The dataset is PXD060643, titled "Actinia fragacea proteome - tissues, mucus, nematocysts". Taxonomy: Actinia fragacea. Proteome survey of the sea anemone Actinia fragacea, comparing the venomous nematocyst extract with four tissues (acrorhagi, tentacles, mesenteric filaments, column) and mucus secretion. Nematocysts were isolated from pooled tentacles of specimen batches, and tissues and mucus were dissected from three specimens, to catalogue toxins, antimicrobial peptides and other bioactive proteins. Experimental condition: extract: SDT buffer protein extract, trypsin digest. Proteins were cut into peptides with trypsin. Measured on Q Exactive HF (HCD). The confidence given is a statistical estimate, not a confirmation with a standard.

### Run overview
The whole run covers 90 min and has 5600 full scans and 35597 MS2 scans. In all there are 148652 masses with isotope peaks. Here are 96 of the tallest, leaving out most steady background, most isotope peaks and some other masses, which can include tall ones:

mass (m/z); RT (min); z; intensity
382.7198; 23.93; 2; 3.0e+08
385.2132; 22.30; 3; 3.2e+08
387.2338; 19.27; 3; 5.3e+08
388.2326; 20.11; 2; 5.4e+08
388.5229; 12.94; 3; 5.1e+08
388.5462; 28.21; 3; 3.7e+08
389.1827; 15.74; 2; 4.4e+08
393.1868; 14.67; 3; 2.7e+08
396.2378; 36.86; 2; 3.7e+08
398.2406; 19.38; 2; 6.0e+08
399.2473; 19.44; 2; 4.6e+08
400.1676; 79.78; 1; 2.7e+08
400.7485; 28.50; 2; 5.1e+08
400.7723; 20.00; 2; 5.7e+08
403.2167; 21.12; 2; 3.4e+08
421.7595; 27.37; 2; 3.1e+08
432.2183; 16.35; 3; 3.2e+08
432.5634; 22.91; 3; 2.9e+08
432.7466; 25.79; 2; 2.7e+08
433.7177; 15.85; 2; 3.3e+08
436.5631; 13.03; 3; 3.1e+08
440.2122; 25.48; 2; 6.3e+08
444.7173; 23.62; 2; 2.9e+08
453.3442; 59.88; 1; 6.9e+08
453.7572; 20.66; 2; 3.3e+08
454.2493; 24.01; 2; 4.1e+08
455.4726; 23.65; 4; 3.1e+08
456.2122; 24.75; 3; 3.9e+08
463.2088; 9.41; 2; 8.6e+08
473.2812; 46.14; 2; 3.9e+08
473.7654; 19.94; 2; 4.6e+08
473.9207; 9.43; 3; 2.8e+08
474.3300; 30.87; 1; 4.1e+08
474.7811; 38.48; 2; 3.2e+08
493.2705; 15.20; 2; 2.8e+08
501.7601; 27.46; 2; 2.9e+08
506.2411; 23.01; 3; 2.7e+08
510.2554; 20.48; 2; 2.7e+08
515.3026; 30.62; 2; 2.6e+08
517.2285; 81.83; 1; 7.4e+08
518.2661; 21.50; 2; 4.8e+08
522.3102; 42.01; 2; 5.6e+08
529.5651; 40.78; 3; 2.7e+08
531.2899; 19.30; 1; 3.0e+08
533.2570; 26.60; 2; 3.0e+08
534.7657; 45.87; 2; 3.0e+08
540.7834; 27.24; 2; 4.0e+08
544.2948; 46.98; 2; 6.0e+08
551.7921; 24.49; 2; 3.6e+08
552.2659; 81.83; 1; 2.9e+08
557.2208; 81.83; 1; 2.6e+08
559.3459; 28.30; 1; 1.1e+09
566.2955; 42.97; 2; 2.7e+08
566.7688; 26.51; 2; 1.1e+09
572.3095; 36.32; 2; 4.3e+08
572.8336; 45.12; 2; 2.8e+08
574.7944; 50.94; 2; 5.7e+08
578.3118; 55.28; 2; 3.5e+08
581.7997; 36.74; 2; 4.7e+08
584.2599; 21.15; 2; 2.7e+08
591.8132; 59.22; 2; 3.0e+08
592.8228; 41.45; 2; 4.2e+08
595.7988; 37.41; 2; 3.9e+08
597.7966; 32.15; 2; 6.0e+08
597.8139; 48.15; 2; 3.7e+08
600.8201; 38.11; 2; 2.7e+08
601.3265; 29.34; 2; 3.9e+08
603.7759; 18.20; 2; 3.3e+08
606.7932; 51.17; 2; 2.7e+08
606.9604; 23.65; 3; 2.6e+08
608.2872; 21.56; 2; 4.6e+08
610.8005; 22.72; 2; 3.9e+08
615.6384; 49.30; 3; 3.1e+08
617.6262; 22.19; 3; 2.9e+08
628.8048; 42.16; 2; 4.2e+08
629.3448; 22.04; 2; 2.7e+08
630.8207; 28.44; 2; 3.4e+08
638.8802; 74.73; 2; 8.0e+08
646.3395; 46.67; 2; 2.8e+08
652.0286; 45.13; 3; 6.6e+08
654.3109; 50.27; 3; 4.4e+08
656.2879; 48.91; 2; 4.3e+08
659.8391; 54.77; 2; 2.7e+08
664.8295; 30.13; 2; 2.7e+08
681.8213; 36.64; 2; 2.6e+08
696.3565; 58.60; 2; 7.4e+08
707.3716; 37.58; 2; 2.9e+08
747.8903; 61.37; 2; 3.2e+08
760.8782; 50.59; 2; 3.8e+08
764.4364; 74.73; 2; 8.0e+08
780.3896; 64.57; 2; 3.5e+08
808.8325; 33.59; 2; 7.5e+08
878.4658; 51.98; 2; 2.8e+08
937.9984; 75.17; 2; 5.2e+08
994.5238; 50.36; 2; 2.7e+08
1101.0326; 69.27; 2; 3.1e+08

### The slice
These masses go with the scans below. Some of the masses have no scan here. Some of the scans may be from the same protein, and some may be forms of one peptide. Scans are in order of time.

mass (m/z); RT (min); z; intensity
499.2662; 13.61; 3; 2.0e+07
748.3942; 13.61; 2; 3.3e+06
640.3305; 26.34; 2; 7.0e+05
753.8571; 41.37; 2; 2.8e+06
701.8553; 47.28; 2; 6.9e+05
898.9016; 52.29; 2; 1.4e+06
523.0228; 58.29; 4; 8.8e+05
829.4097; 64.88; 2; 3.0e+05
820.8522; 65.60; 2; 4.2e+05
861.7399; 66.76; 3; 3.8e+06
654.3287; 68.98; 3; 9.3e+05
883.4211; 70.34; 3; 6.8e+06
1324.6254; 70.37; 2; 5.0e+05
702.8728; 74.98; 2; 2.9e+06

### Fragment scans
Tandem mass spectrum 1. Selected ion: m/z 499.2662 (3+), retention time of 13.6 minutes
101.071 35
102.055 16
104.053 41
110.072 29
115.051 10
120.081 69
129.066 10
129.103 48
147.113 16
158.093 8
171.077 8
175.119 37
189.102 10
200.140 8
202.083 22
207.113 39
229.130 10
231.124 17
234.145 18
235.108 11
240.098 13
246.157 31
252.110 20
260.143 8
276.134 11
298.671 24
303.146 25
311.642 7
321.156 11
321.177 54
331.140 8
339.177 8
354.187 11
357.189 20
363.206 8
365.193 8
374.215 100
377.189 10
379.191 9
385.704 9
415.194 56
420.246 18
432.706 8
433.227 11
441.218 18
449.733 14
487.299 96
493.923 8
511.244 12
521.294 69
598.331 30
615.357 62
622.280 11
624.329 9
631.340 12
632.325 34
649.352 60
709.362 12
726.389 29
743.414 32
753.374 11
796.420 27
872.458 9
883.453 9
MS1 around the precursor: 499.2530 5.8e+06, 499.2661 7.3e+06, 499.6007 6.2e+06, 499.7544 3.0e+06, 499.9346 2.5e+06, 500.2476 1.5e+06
Peptide call: MKHNLEQQIQAR 99%
Ion assignments: Q immonium (101.071), E immonium (102.055), M immonium (104.053), H immonium (110.072), y1-NH3 (158.093), y1 (175.119), y2-NH3 (229.130), y2 (246.157), int. HN (252.110), b2 (260.143), y3-NH3 (357.189), int. HNL (365.193), y3 (374.215), b6^2 (377.189), b3-H2O (379.191), b7-NH3^2 (432.706), b7^2 (441.218), y4 (487.299), b4 (511.244), y5-NH3 (598.331), y5 (615.357), b5 (624.329), y6-NH3 (726.389), y6 (743.414), b6 (753.374), y7 (872.458)

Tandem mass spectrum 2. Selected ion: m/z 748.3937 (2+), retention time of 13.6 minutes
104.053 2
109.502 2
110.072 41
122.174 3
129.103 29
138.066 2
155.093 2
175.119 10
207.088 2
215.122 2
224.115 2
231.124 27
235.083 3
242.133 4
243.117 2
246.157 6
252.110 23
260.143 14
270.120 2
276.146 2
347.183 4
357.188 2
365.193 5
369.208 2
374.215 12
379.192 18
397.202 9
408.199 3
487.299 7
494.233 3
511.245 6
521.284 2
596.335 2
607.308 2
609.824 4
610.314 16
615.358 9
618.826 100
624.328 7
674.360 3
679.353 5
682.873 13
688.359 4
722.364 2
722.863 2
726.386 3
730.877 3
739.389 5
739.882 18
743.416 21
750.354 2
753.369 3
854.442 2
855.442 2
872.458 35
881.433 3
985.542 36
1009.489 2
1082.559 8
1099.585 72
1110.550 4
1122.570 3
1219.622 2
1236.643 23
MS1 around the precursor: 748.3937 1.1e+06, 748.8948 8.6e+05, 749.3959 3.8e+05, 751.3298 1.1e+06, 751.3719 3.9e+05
Same neutral mass as scan 1, at another charge and at about the same time. Shared peaks include that scan's b6, y1, y2, y3, y4, y5, y6 and y7.
Peptide call: MKHNLEQQIQAR 99%
Ion assignments: M immonium (104.053), H immonium (110.072), y1 (175.119), int. HN-CO (224.115), b2-H2O (242.133), b2-NH3 (243.117), y2 (246.157), int. HN (252.110), b2 (260.143), y3-NH3 (357.188), int. HNL (365.193), a3 (369.208), y3 (374.215), b3-H2O (379.192), b3 (397.202), y4 (487.299), int. HNLE (494.233), b4 (511.245), a5 (596.335), b5-NH3 (607.308), y10-H2O^2 (609.824), y10-NH3^2 (610.314), y5 (615.358), y10^2 (618.826), b5 (624.328), y11-NH3^2 (674.360), y11^2 (682.873), y6-NH3 (726.386), precursor-H2O^2 (739.389), precursor-NH3^2 (739.882), y6 (743.416), b6 (753.369), y7-H2O (854.442), y7-H2O isotope (855.442), y7 (872.458), b7 (881.433), y8 (985.542), b8 (1009.489), y9-NH3 (1082.559), y9 (1099.585), b9 (1122.570), y10-NH3 (1219.622), y10 (1236.643)

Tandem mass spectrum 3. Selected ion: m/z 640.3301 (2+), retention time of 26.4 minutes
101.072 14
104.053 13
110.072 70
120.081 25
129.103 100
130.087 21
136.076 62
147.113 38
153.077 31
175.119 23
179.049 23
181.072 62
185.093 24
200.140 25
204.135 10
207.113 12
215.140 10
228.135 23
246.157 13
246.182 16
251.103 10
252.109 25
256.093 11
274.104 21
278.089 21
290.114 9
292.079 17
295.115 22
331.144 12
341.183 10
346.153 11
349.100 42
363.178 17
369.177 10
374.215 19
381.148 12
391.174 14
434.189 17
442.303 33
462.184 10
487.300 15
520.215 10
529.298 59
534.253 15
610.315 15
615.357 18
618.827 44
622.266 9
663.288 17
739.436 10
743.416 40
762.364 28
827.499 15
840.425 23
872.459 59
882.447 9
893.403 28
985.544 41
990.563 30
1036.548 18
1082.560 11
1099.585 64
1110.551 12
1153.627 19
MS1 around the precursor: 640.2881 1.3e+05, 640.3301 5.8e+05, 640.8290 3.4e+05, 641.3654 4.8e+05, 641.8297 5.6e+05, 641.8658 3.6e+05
Relative to scan 2, the neutral mass is about 216.13 Da lighter. The peaks in common include that scan's y2, y3, y4, y5, y6, y7, y8 and y9. Shifted by that mass: that scan's b3 to 181.072 (b1 here), b4 to 295.115 (b2 here).
Peptide call: (+43.01)-HNLEQQIQAR 90%
Ion assignments: Q immonium (101.072), H immonium (110.072), a1 (153.077), y1 (175.119), b1 (181.072), y2 (246.157), b2-NH3 (278.089), b2 (295.115), y3 (374.215), b3-NH3 (391.174), y4 (487.300), b4-NH3 (520.215), y5 (615.357), y6 (743.416), y7 (872.459), y8 (985.544), y9-NH3 (1082.560), y9 (1099.585)

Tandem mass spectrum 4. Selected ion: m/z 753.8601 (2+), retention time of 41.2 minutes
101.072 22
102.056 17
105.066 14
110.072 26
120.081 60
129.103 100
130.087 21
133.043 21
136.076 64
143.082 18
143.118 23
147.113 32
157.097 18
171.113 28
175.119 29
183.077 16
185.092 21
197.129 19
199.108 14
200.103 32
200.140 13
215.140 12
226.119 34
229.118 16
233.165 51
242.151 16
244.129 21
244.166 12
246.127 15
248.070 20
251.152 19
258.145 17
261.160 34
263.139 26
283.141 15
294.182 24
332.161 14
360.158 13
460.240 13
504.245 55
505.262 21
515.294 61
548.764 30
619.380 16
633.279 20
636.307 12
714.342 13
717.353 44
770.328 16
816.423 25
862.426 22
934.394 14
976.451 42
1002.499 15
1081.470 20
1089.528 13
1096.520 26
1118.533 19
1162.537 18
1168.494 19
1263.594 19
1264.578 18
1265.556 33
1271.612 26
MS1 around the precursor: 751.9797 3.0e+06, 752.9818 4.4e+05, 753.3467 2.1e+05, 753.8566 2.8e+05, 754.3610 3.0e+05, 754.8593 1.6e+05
Peptide call: DKTGYLDYQEFK 90%
Ion assignments: Q immonium (101.072), E immonium (102.056), F immonium (120.081), y1-H2O (129.103), y1-NH3 (130.087), Y immonium (136.076), y1 (147.113), b2-H2O (226.119), b2 (244.129), y2 (294.182), y5 (714.342), y9 (1162.537), y10 (1263.594)

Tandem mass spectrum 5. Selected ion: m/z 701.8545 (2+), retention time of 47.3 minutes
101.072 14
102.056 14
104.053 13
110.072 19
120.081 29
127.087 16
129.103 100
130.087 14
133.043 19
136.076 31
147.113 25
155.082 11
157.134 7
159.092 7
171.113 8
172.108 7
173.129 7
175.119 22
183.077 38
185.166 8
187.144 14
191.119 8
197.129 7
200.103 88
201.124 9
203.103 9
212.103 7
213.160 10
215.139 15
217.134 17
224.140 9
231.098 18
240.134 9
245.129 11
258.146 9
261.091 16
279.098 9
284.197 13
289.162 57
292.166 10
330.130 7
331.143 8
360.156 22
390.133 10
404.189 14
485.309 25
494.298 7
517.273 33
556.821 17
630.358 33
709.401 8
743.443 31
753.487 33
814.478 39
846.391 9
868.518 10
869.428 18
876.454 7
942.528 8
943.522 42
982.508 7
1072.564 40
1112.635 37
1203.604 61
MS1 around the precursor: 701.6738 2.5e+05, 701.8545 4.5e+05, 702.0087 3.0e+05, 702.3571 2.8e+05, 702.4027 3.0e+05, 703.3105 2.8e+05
Peptide call: AQMEEALILDNR 99%
Ion assignments: Q immonium (101.072), E immonium (102.056), M immonium (104.053), a2 (172.108), y1 (175.119), b2-NH3 (183.077), b2 (200.103), int. ME (261.091), y2 (289.162), int. EEA (330.130), b3 (331.143), int. MEE (390.133), y3 (404.189), y4 (517.273), y5 (630.358), y6 (743.443), y7 (814.478), y8 (943.522), y9 (1072.564), y10 (1203.604)

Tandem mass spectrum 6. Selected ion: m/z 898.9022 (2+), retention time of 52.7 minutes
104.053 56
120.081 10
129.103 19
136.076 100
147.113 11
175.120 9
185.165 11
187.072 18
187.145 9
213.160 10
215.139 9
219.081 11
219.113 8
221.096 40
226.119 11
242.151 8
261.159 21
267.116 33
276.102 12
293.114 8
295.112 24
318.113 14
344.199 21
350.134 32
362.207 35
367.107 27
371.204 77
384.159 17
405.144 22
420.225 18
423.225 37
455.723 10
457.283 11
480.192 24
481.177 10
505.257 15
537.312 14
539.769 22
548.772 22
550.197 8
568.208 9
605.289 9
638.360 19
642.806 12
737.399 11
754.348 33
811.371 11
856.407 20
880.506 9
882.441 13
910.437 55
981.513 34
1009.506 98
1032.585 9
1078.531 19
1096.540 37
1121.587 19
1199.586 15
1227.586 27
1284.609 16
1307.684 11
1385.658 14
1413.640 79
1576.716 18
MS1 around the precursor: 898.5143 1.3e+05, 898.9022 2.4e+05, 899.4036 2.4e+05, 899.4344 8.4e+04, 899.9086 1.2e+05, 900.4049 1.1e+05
Peptide call: RVDPNGDGVVSMGEYMA 99%
Ion assignments: M immonium (104.053), Y immonium (136.076), int. GE (187.072), int. SM (219.081), y2 (221.096), int. YM-CO (267.116), int. SMG (276.102), int. EY (293.114), int. YM (295.112), int. MGE (318.113), int. GEY (350.134), b3 (371.204), y3 (384.159), int. SMGE (405.144), b9^2 (455.723), int. MGEY (481.177), b10^2 (505.257), b11-H2O^2 (539.769), b11^2 (548.772), b12-H2O^2 (605.289), b13^2 (642.806), b7 (754.348), b8 (811.371), a9 (882.441), b9 (910.437), a10 (981.513), b10 (1009.506), b11-H2O (1078.531), b11 (1096.540), a12 (1199.586), b12 (1227.586), b13 (1284.609), a14 (1385.658), b14 (1413.640), b15 (1576.716)

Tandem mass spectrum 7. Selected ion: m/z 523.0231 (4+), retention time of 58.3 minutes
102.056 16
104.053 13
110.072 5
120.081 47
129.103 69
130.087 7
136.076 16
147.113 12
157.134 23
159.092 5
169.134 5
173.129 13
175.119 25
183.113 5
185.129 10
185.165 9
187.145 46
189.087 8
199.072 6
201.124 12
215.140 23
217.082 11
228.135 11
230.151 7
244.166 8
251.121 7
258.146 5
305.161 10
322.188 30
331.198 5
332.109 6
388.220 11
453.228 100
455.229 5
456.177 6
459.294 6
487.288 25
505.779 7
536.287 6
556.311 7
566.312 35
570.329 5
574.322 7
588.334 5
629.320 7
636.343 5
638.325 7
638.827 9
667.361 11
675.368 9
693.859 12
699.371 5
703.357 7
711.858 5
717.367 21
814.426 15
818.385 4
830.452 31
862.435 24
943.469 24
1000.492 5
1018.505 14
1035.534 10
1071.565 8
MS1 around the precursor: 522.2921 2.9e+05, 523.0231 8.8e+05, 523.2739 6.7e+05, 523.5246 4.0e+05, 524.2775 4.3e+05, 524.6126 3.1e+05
Peptide call: KTTGVSEDSLKEFTIMFR 99%
Ion assignments: E immonium (102.056), M immonium (104.053), F immonium (120.081), int. SL-CO (173.129), y1 (175.119), int. SL-H2O (183.113), int. TI-CO (187.145), int. SE-CO (189.087), int. SE-H2O (199.072), int. SL (201.124), int. TI (215.140), int. SE (217.082), b2 (230.151), int. KE (258.146), y2-NH3 (305.161), y2 (322.188), b3 (331.198), int. SED (332.109), b4 (388.220), y3 (453.228), a5 (459.294), b5 (487.288), y8^2 (536.287), b6-H2O (556.311), y4 (566.312), b6 (574.322), b12-H2O^2 (629.320), y10^2 (636.343), b12^2 (638.325), b12^2 isotope (638.827), y5 (667.361), a7 (675.368), y11^2 (693.859), b7 (703.357), b13^2 (711.858), y6 (814.426), b8 (818.385), y7 (943.469), b10-H2O (1000.492), b10 (1018.505), y8 (1071.565)

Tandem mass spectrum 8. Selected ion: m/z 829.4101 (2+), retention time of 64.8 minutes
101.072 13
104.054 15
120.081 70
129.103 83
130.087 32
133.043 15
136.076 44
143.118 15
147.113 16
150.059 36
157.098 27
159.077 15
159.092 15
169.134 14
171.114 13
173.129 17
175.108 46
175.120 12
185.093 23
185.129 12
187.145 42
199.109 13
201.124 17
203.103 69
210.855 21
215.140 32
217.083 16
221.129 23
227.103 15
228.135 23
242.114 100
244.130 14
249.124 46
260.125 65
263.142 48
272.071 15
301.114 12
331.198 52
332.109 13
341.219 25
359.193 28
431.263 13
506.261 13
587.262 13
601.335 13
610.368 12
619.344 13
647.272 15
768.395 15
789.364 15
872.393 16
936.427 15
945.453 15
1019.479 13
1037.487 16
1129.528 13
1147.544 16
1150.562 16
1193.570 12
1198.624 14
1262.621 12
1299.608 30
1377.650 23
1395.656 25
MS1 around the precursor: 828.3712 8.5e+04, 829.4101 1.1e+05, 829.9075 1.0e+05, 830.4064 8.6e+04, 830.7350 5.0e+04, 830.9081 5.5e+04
Peptide call: TTGVSEDSLKEFTIM 90%
Ion assignments: M immonium (104.054), F immonium (120.081), int. GV-CO (129.103), y1 (150.059), int. GV (157.098), int. TG (159.077), int. SL-CO (173.129), a2 (175.108), b2-H2O (185.093), int. TI-CO (187.145), int. SL (201.124), b2 (203.103), int. TI (215.140), int. SE (217.083), int. FT-CO (221.129), b3-H2O (242.114), int. GVS (244.130), int. FT (249.124), b3 (260.125), y2 (263.142), a4 (331.198), int. SED (332.109), b4 (359.193), int. KEFT (506.261), y6 (768.395), b9-H2O (872.393), b11-H2O (1129.528), b11 (1147.544), y11 (1299.608), b13-H2O (1377.650), b13 (1395.656)

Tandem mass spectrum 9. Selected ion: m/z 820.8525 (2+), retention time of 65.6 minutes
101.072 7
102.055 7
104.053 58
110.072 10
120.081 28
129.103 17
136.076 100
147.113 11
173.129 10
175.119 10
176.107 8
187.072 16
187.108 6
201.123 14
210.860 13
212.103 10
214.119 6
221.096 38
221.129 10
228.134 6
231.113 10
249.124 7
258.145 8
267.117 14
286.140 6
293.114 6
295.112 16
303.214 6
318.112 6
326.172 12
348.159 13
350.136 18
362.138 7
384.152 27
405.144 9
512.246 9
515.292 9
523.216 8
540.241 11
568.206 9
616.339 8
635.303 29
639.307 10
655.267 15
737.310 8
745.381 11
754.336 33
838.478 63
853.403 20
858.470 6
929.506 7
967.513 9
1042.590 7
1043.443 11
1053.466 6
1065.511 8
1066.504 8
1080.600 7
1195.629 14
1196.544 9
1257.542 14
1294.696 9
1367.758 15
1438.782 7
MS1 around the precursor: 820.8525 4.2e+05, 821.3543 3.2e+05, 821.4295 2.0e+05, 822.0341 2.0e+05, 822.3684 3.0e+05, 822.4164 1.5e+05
Compared with scan 6, this peptide measures about 156.10 Da lighter. Shared peaks include scan 6's y2 and y3. Shifted by that mass: that scan's b8 to 655.267 (b7 here), b9 to 754.336 (b8 here), b10 to 853.403 (b9 here), b14 to 1257.542 (b13 here).
Peptide call: VDPNGDGVVSMGEYMA 90%
Ion assignments: E immonium (102.055), M immonium (104.053), Y immonium (136.076), a2 (187.108), y2 (221.096), int. MGE (318.112), int. GEY (350.136), y3 (384.152), int. SMGE (405.144), int. PNGDGV (540.241), b7 (655.267), b8-NH3 (737.310), b8 (754.336), b9 (853.403), y10 (1043.443), b11-H2O (1053.466), b13 (1257.542)

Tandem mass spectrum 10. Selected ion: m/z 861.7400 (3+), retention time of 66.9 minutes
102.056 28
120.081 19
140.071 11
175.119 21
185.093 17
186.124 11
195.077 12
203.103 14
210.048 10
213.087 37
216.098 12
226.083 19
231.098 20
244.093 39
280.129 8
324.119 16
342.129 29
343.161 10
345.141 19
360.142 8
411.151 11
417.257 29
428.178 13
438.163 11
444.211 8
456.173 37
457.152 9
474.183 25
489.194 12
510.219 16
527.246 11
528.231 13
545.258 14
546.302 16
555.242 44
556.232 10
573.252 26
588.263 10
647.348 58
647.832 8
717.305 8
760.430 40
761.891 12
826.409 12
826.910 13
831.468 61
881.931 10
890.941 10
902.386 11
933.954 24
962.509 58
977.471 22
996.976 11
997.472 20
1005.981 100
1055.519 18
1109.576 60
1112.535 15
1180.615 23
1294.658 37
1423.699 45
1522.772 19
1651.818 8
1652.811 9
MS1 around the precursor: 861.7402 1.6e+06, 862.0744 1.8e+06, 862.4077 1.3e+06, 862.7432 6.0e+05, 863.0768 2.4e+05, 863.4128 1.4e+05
Peptide call: ETENVGSSQEVENAFMALTEGGKR 99%
Ion assignments: a1 (102.056), F immonium (120.081), y1 (175.119), int. GK (186.124), a2 (203.103), b2-H2O (213.087), int. SQ (216.098), int. EN-H2O (226.083), b2 (231.098), int. EN (244.093), b3-H2O (342.129), int. ENV (343.161), int. TEN (345.141), b3 (360.142), y4 (417.257), int. TENV (444.211), b4-H2O (456.173), b4-NH3 (457.152), b4 (474.183), a5 (545.258), y5 (546.302), b5-H2O (555.242), b5 (573.252), y6 (647.348), y12^2 (647.832), b7 (717.305), y7 (760.430), y14^2 (761.891), y15^2 (826.409), y15^2 isotope (826.910), y8 (831.468), y16-NH3^2 (881.931), y17^2 (933.954), y9 (962.509), y18^2 (977.471), y19-H2O^2 (996.976), y19-NH3^2 (997.472), y19^2 (1005.981), y20^2 (1055.519), y10 (1109.576), y21^2 (1112.535), y11 (1180.615), y12 (1294.658), y13 (1423.699), y14 (1522.772), y15 (1651.818), y15 isotope (1652.811)

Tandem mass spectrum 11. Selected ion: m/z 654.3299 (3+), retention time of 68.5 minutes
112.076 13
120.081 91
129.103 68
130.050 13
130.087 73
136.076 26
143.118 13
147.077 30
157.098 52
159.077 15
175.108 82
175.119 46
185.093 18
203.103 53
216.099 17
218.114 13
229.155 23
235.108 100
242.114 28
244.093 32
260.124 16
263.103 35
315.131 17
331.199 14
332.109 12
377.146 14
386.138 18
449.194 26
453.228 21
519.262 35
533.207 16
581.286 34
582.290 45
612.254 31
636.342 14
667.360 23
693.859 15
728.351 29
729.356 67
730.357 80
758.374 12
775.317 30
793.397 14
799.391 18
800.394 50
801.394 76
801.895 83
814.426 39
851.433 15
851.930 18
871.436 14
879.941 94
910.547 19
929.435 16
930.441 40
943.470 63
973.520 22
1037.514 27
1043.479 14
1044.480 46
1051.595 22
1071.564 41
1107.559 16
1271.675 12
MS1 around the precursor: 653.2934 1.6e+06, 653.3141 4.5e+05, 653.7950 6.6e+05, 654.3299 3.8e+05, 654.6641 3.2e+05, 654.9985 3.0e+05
Against scan 7, the neutral mass is about 128.10 Da lighter. Shared peaks include that scan's y1, y3, y5, y6, y7, y8, y10^2 and y11^2. Moved by the same mass: that scan's b3 to 203.103 (b2 here), b4 to 260.124 (b3 here).
Peptide call: TTGVSEDSLKEFTIMFR 99%
Ion assignments: F immonium (120.081), a2 (175.108), y1 (175.119), b2-H2O (185.093), b2 (203.103), b3-H2O (242.114), b3 (260.124), int. SED (332.109), y3 (453.228), y10^2 (636.342), y5 (667.360), y11^2 (693.859), y12^2 (758.374), y13^2 (801.895), y6 (814.426), y14^2 (851.433), y14^2 isotope (851.930), y15^2 (879.941), y7 (943.470), y8 (1071.564), y10 (1271.675)
Likely also present: DFNEAFGFMAR (2+), giving b2 (263.103), b3 (377.146), y5 (581.286), y6 (728.351), y7 (799.391)

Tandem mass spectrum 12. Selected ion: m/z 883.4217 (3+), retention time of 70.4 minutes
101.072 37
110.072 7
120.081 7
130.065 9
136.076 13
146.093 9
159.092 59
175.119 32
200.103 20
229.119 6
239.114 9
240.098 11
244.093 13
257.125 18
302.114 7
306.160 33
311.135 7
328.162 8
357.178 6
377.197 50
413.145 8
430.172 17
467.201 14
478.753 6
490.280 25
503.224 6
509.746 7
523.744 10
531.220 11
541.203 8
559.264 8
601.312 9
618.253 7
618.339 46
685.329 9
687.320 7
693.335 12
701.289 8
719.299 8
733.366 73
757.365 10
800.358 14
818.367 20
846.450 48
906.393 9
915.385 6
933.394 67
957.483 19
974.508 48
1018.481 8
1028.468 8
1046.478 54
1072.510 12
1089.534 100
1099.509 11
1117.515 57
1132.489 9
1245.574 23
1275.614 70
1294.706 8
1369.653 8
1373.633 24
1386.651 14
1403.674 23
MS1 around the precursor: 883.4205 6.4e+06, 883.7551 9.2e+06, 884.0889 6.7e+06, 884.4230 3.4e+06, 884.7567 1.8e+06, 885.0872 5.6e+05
Peptide call: YTEHSTVDLAQQWDQLDQLAMR 99%
Ion assignments: Q immonium (101.072), H immonium (110.072), Y immonium (136.076), W immonium (159.092), y1 (175.119), int. AQ (200.103), int. DL (229.119), int. DQ (244.093), int. QQ (257.125), int. WD (302.114), y2 (306.160), int. AQQ (328.162), int. DQL (357.178), y3 (377.197), int. QWD (430.172), b8^2 (467.201), y8-H2O^2 (478.753), y4 (490.280), a4 (503.224), b9^2 (523.744), b4 (531.220), b10^2 (559.264), y5-NH3 (601.312), b5 (618.253), y5 (618.339), b12^2 (687.320), y11-H2O^2 (693.335), b6-H2O (701.289), b6 (719.299), y6 (733.366), y12-H2O^2 (757.365), b7-H2O (800.358), b7 (818.367), y7 (846.450), b8-H2O (915.385), b8 (933.394), y8-NH3 (957.483), y8 (974.508), a9 (1018.481), b9-H2O (1028.468), b9 (1046.478), y9-NH3 (1072.510), y9 (1089.534), b10-H2O (1099.509), b10 (1117.515), b11 (1245.574), y10 (1275.614), b12 (1373.633), y11-NH3 (1386.651), y11 (1403.674)

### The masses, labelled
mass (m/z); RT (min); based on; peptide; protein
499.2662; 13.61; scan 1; MKHNLEQQIQAR; Spectrin alpha chain, non-erythrocytic 1-like (A0A6P8J9G7)
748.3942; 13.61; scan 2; MKHNLEQQIQAR; Spectrin alpha chain, non-erythrocytic 1-like (A0A6P8J9G7)
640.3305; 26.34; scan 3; (+43.01)-HNLEQQIQAR; Spectrin alpha chain, non-erythrocytic 1-like (A0A6P8J9G7)
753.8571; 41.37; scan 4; DKTGYLDYQEFK; Spectrin alpha chain, non-erythrocytic 1-like (A0A6P8J9G7)
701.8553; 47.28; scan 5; AQMEEALILDNR; Spectrin alpha chain, non-erythrocytic 1-like (A0A6P8J9G7)
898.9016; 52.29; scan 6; RVDPNGDGVVSMGEYMA; Spectrin alpha chain, non-erythrocytic 1-like (A0A6P8J9G7)
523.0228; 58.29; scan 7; KTTGVSEDSLKEFTIMFR; Spectrin alpha chain, non-erythrocytic 1-like (A0A6P8J9G7)
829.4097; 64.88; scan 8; TTGVSEDSLKEFTIM; Spectrin alpha chain, non-erythrocytic 1-like (A0A6P8J9G7)
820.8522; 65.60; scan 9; VDPNGDGVVSMGEYMA; Spectrin alpha chain, non-erythrocytic 1-like (A0A6P8J9G7)
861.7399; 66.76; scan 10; ETENVGSSQEVENAFMALTEGGKR; Spectrin alpha chain, non-erythrocytic 1-like (A0A6P8J9G7)
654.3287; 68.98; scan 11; TTGVSEDSLKEFTIMFR; Spectrin alpha chain, non-erythrocytic 1-like (A0A6P8J9G7)
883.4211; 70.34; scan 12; YTEHSTVDLAQQWDQLDQLAMR; Spectrin alpha chain, non-erythrocytic 1-like (A0A6P8J9G7)
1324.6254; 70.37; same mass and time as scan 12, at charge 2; YTEHSTVDLAQQWDQLDQLAMR; Spectrin alpha chain, non-erythrocytic 1-like (A0A6P8J9G7)
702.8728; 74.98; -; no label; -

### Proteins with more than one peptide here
- Scans 1, 2, 3, 4, 5, 6, 7, 8, 9, 10, 11 and 12: 11 peptides of Spectrin alpha chain, non-erythrocytic 1-like (LOC116308157, A0A6P8J9G7, Actinia tenebrosa). These scans cover residues 2210-2273, 2278-2289, 2317-2333 and 2339-2362 of its 2414 residues.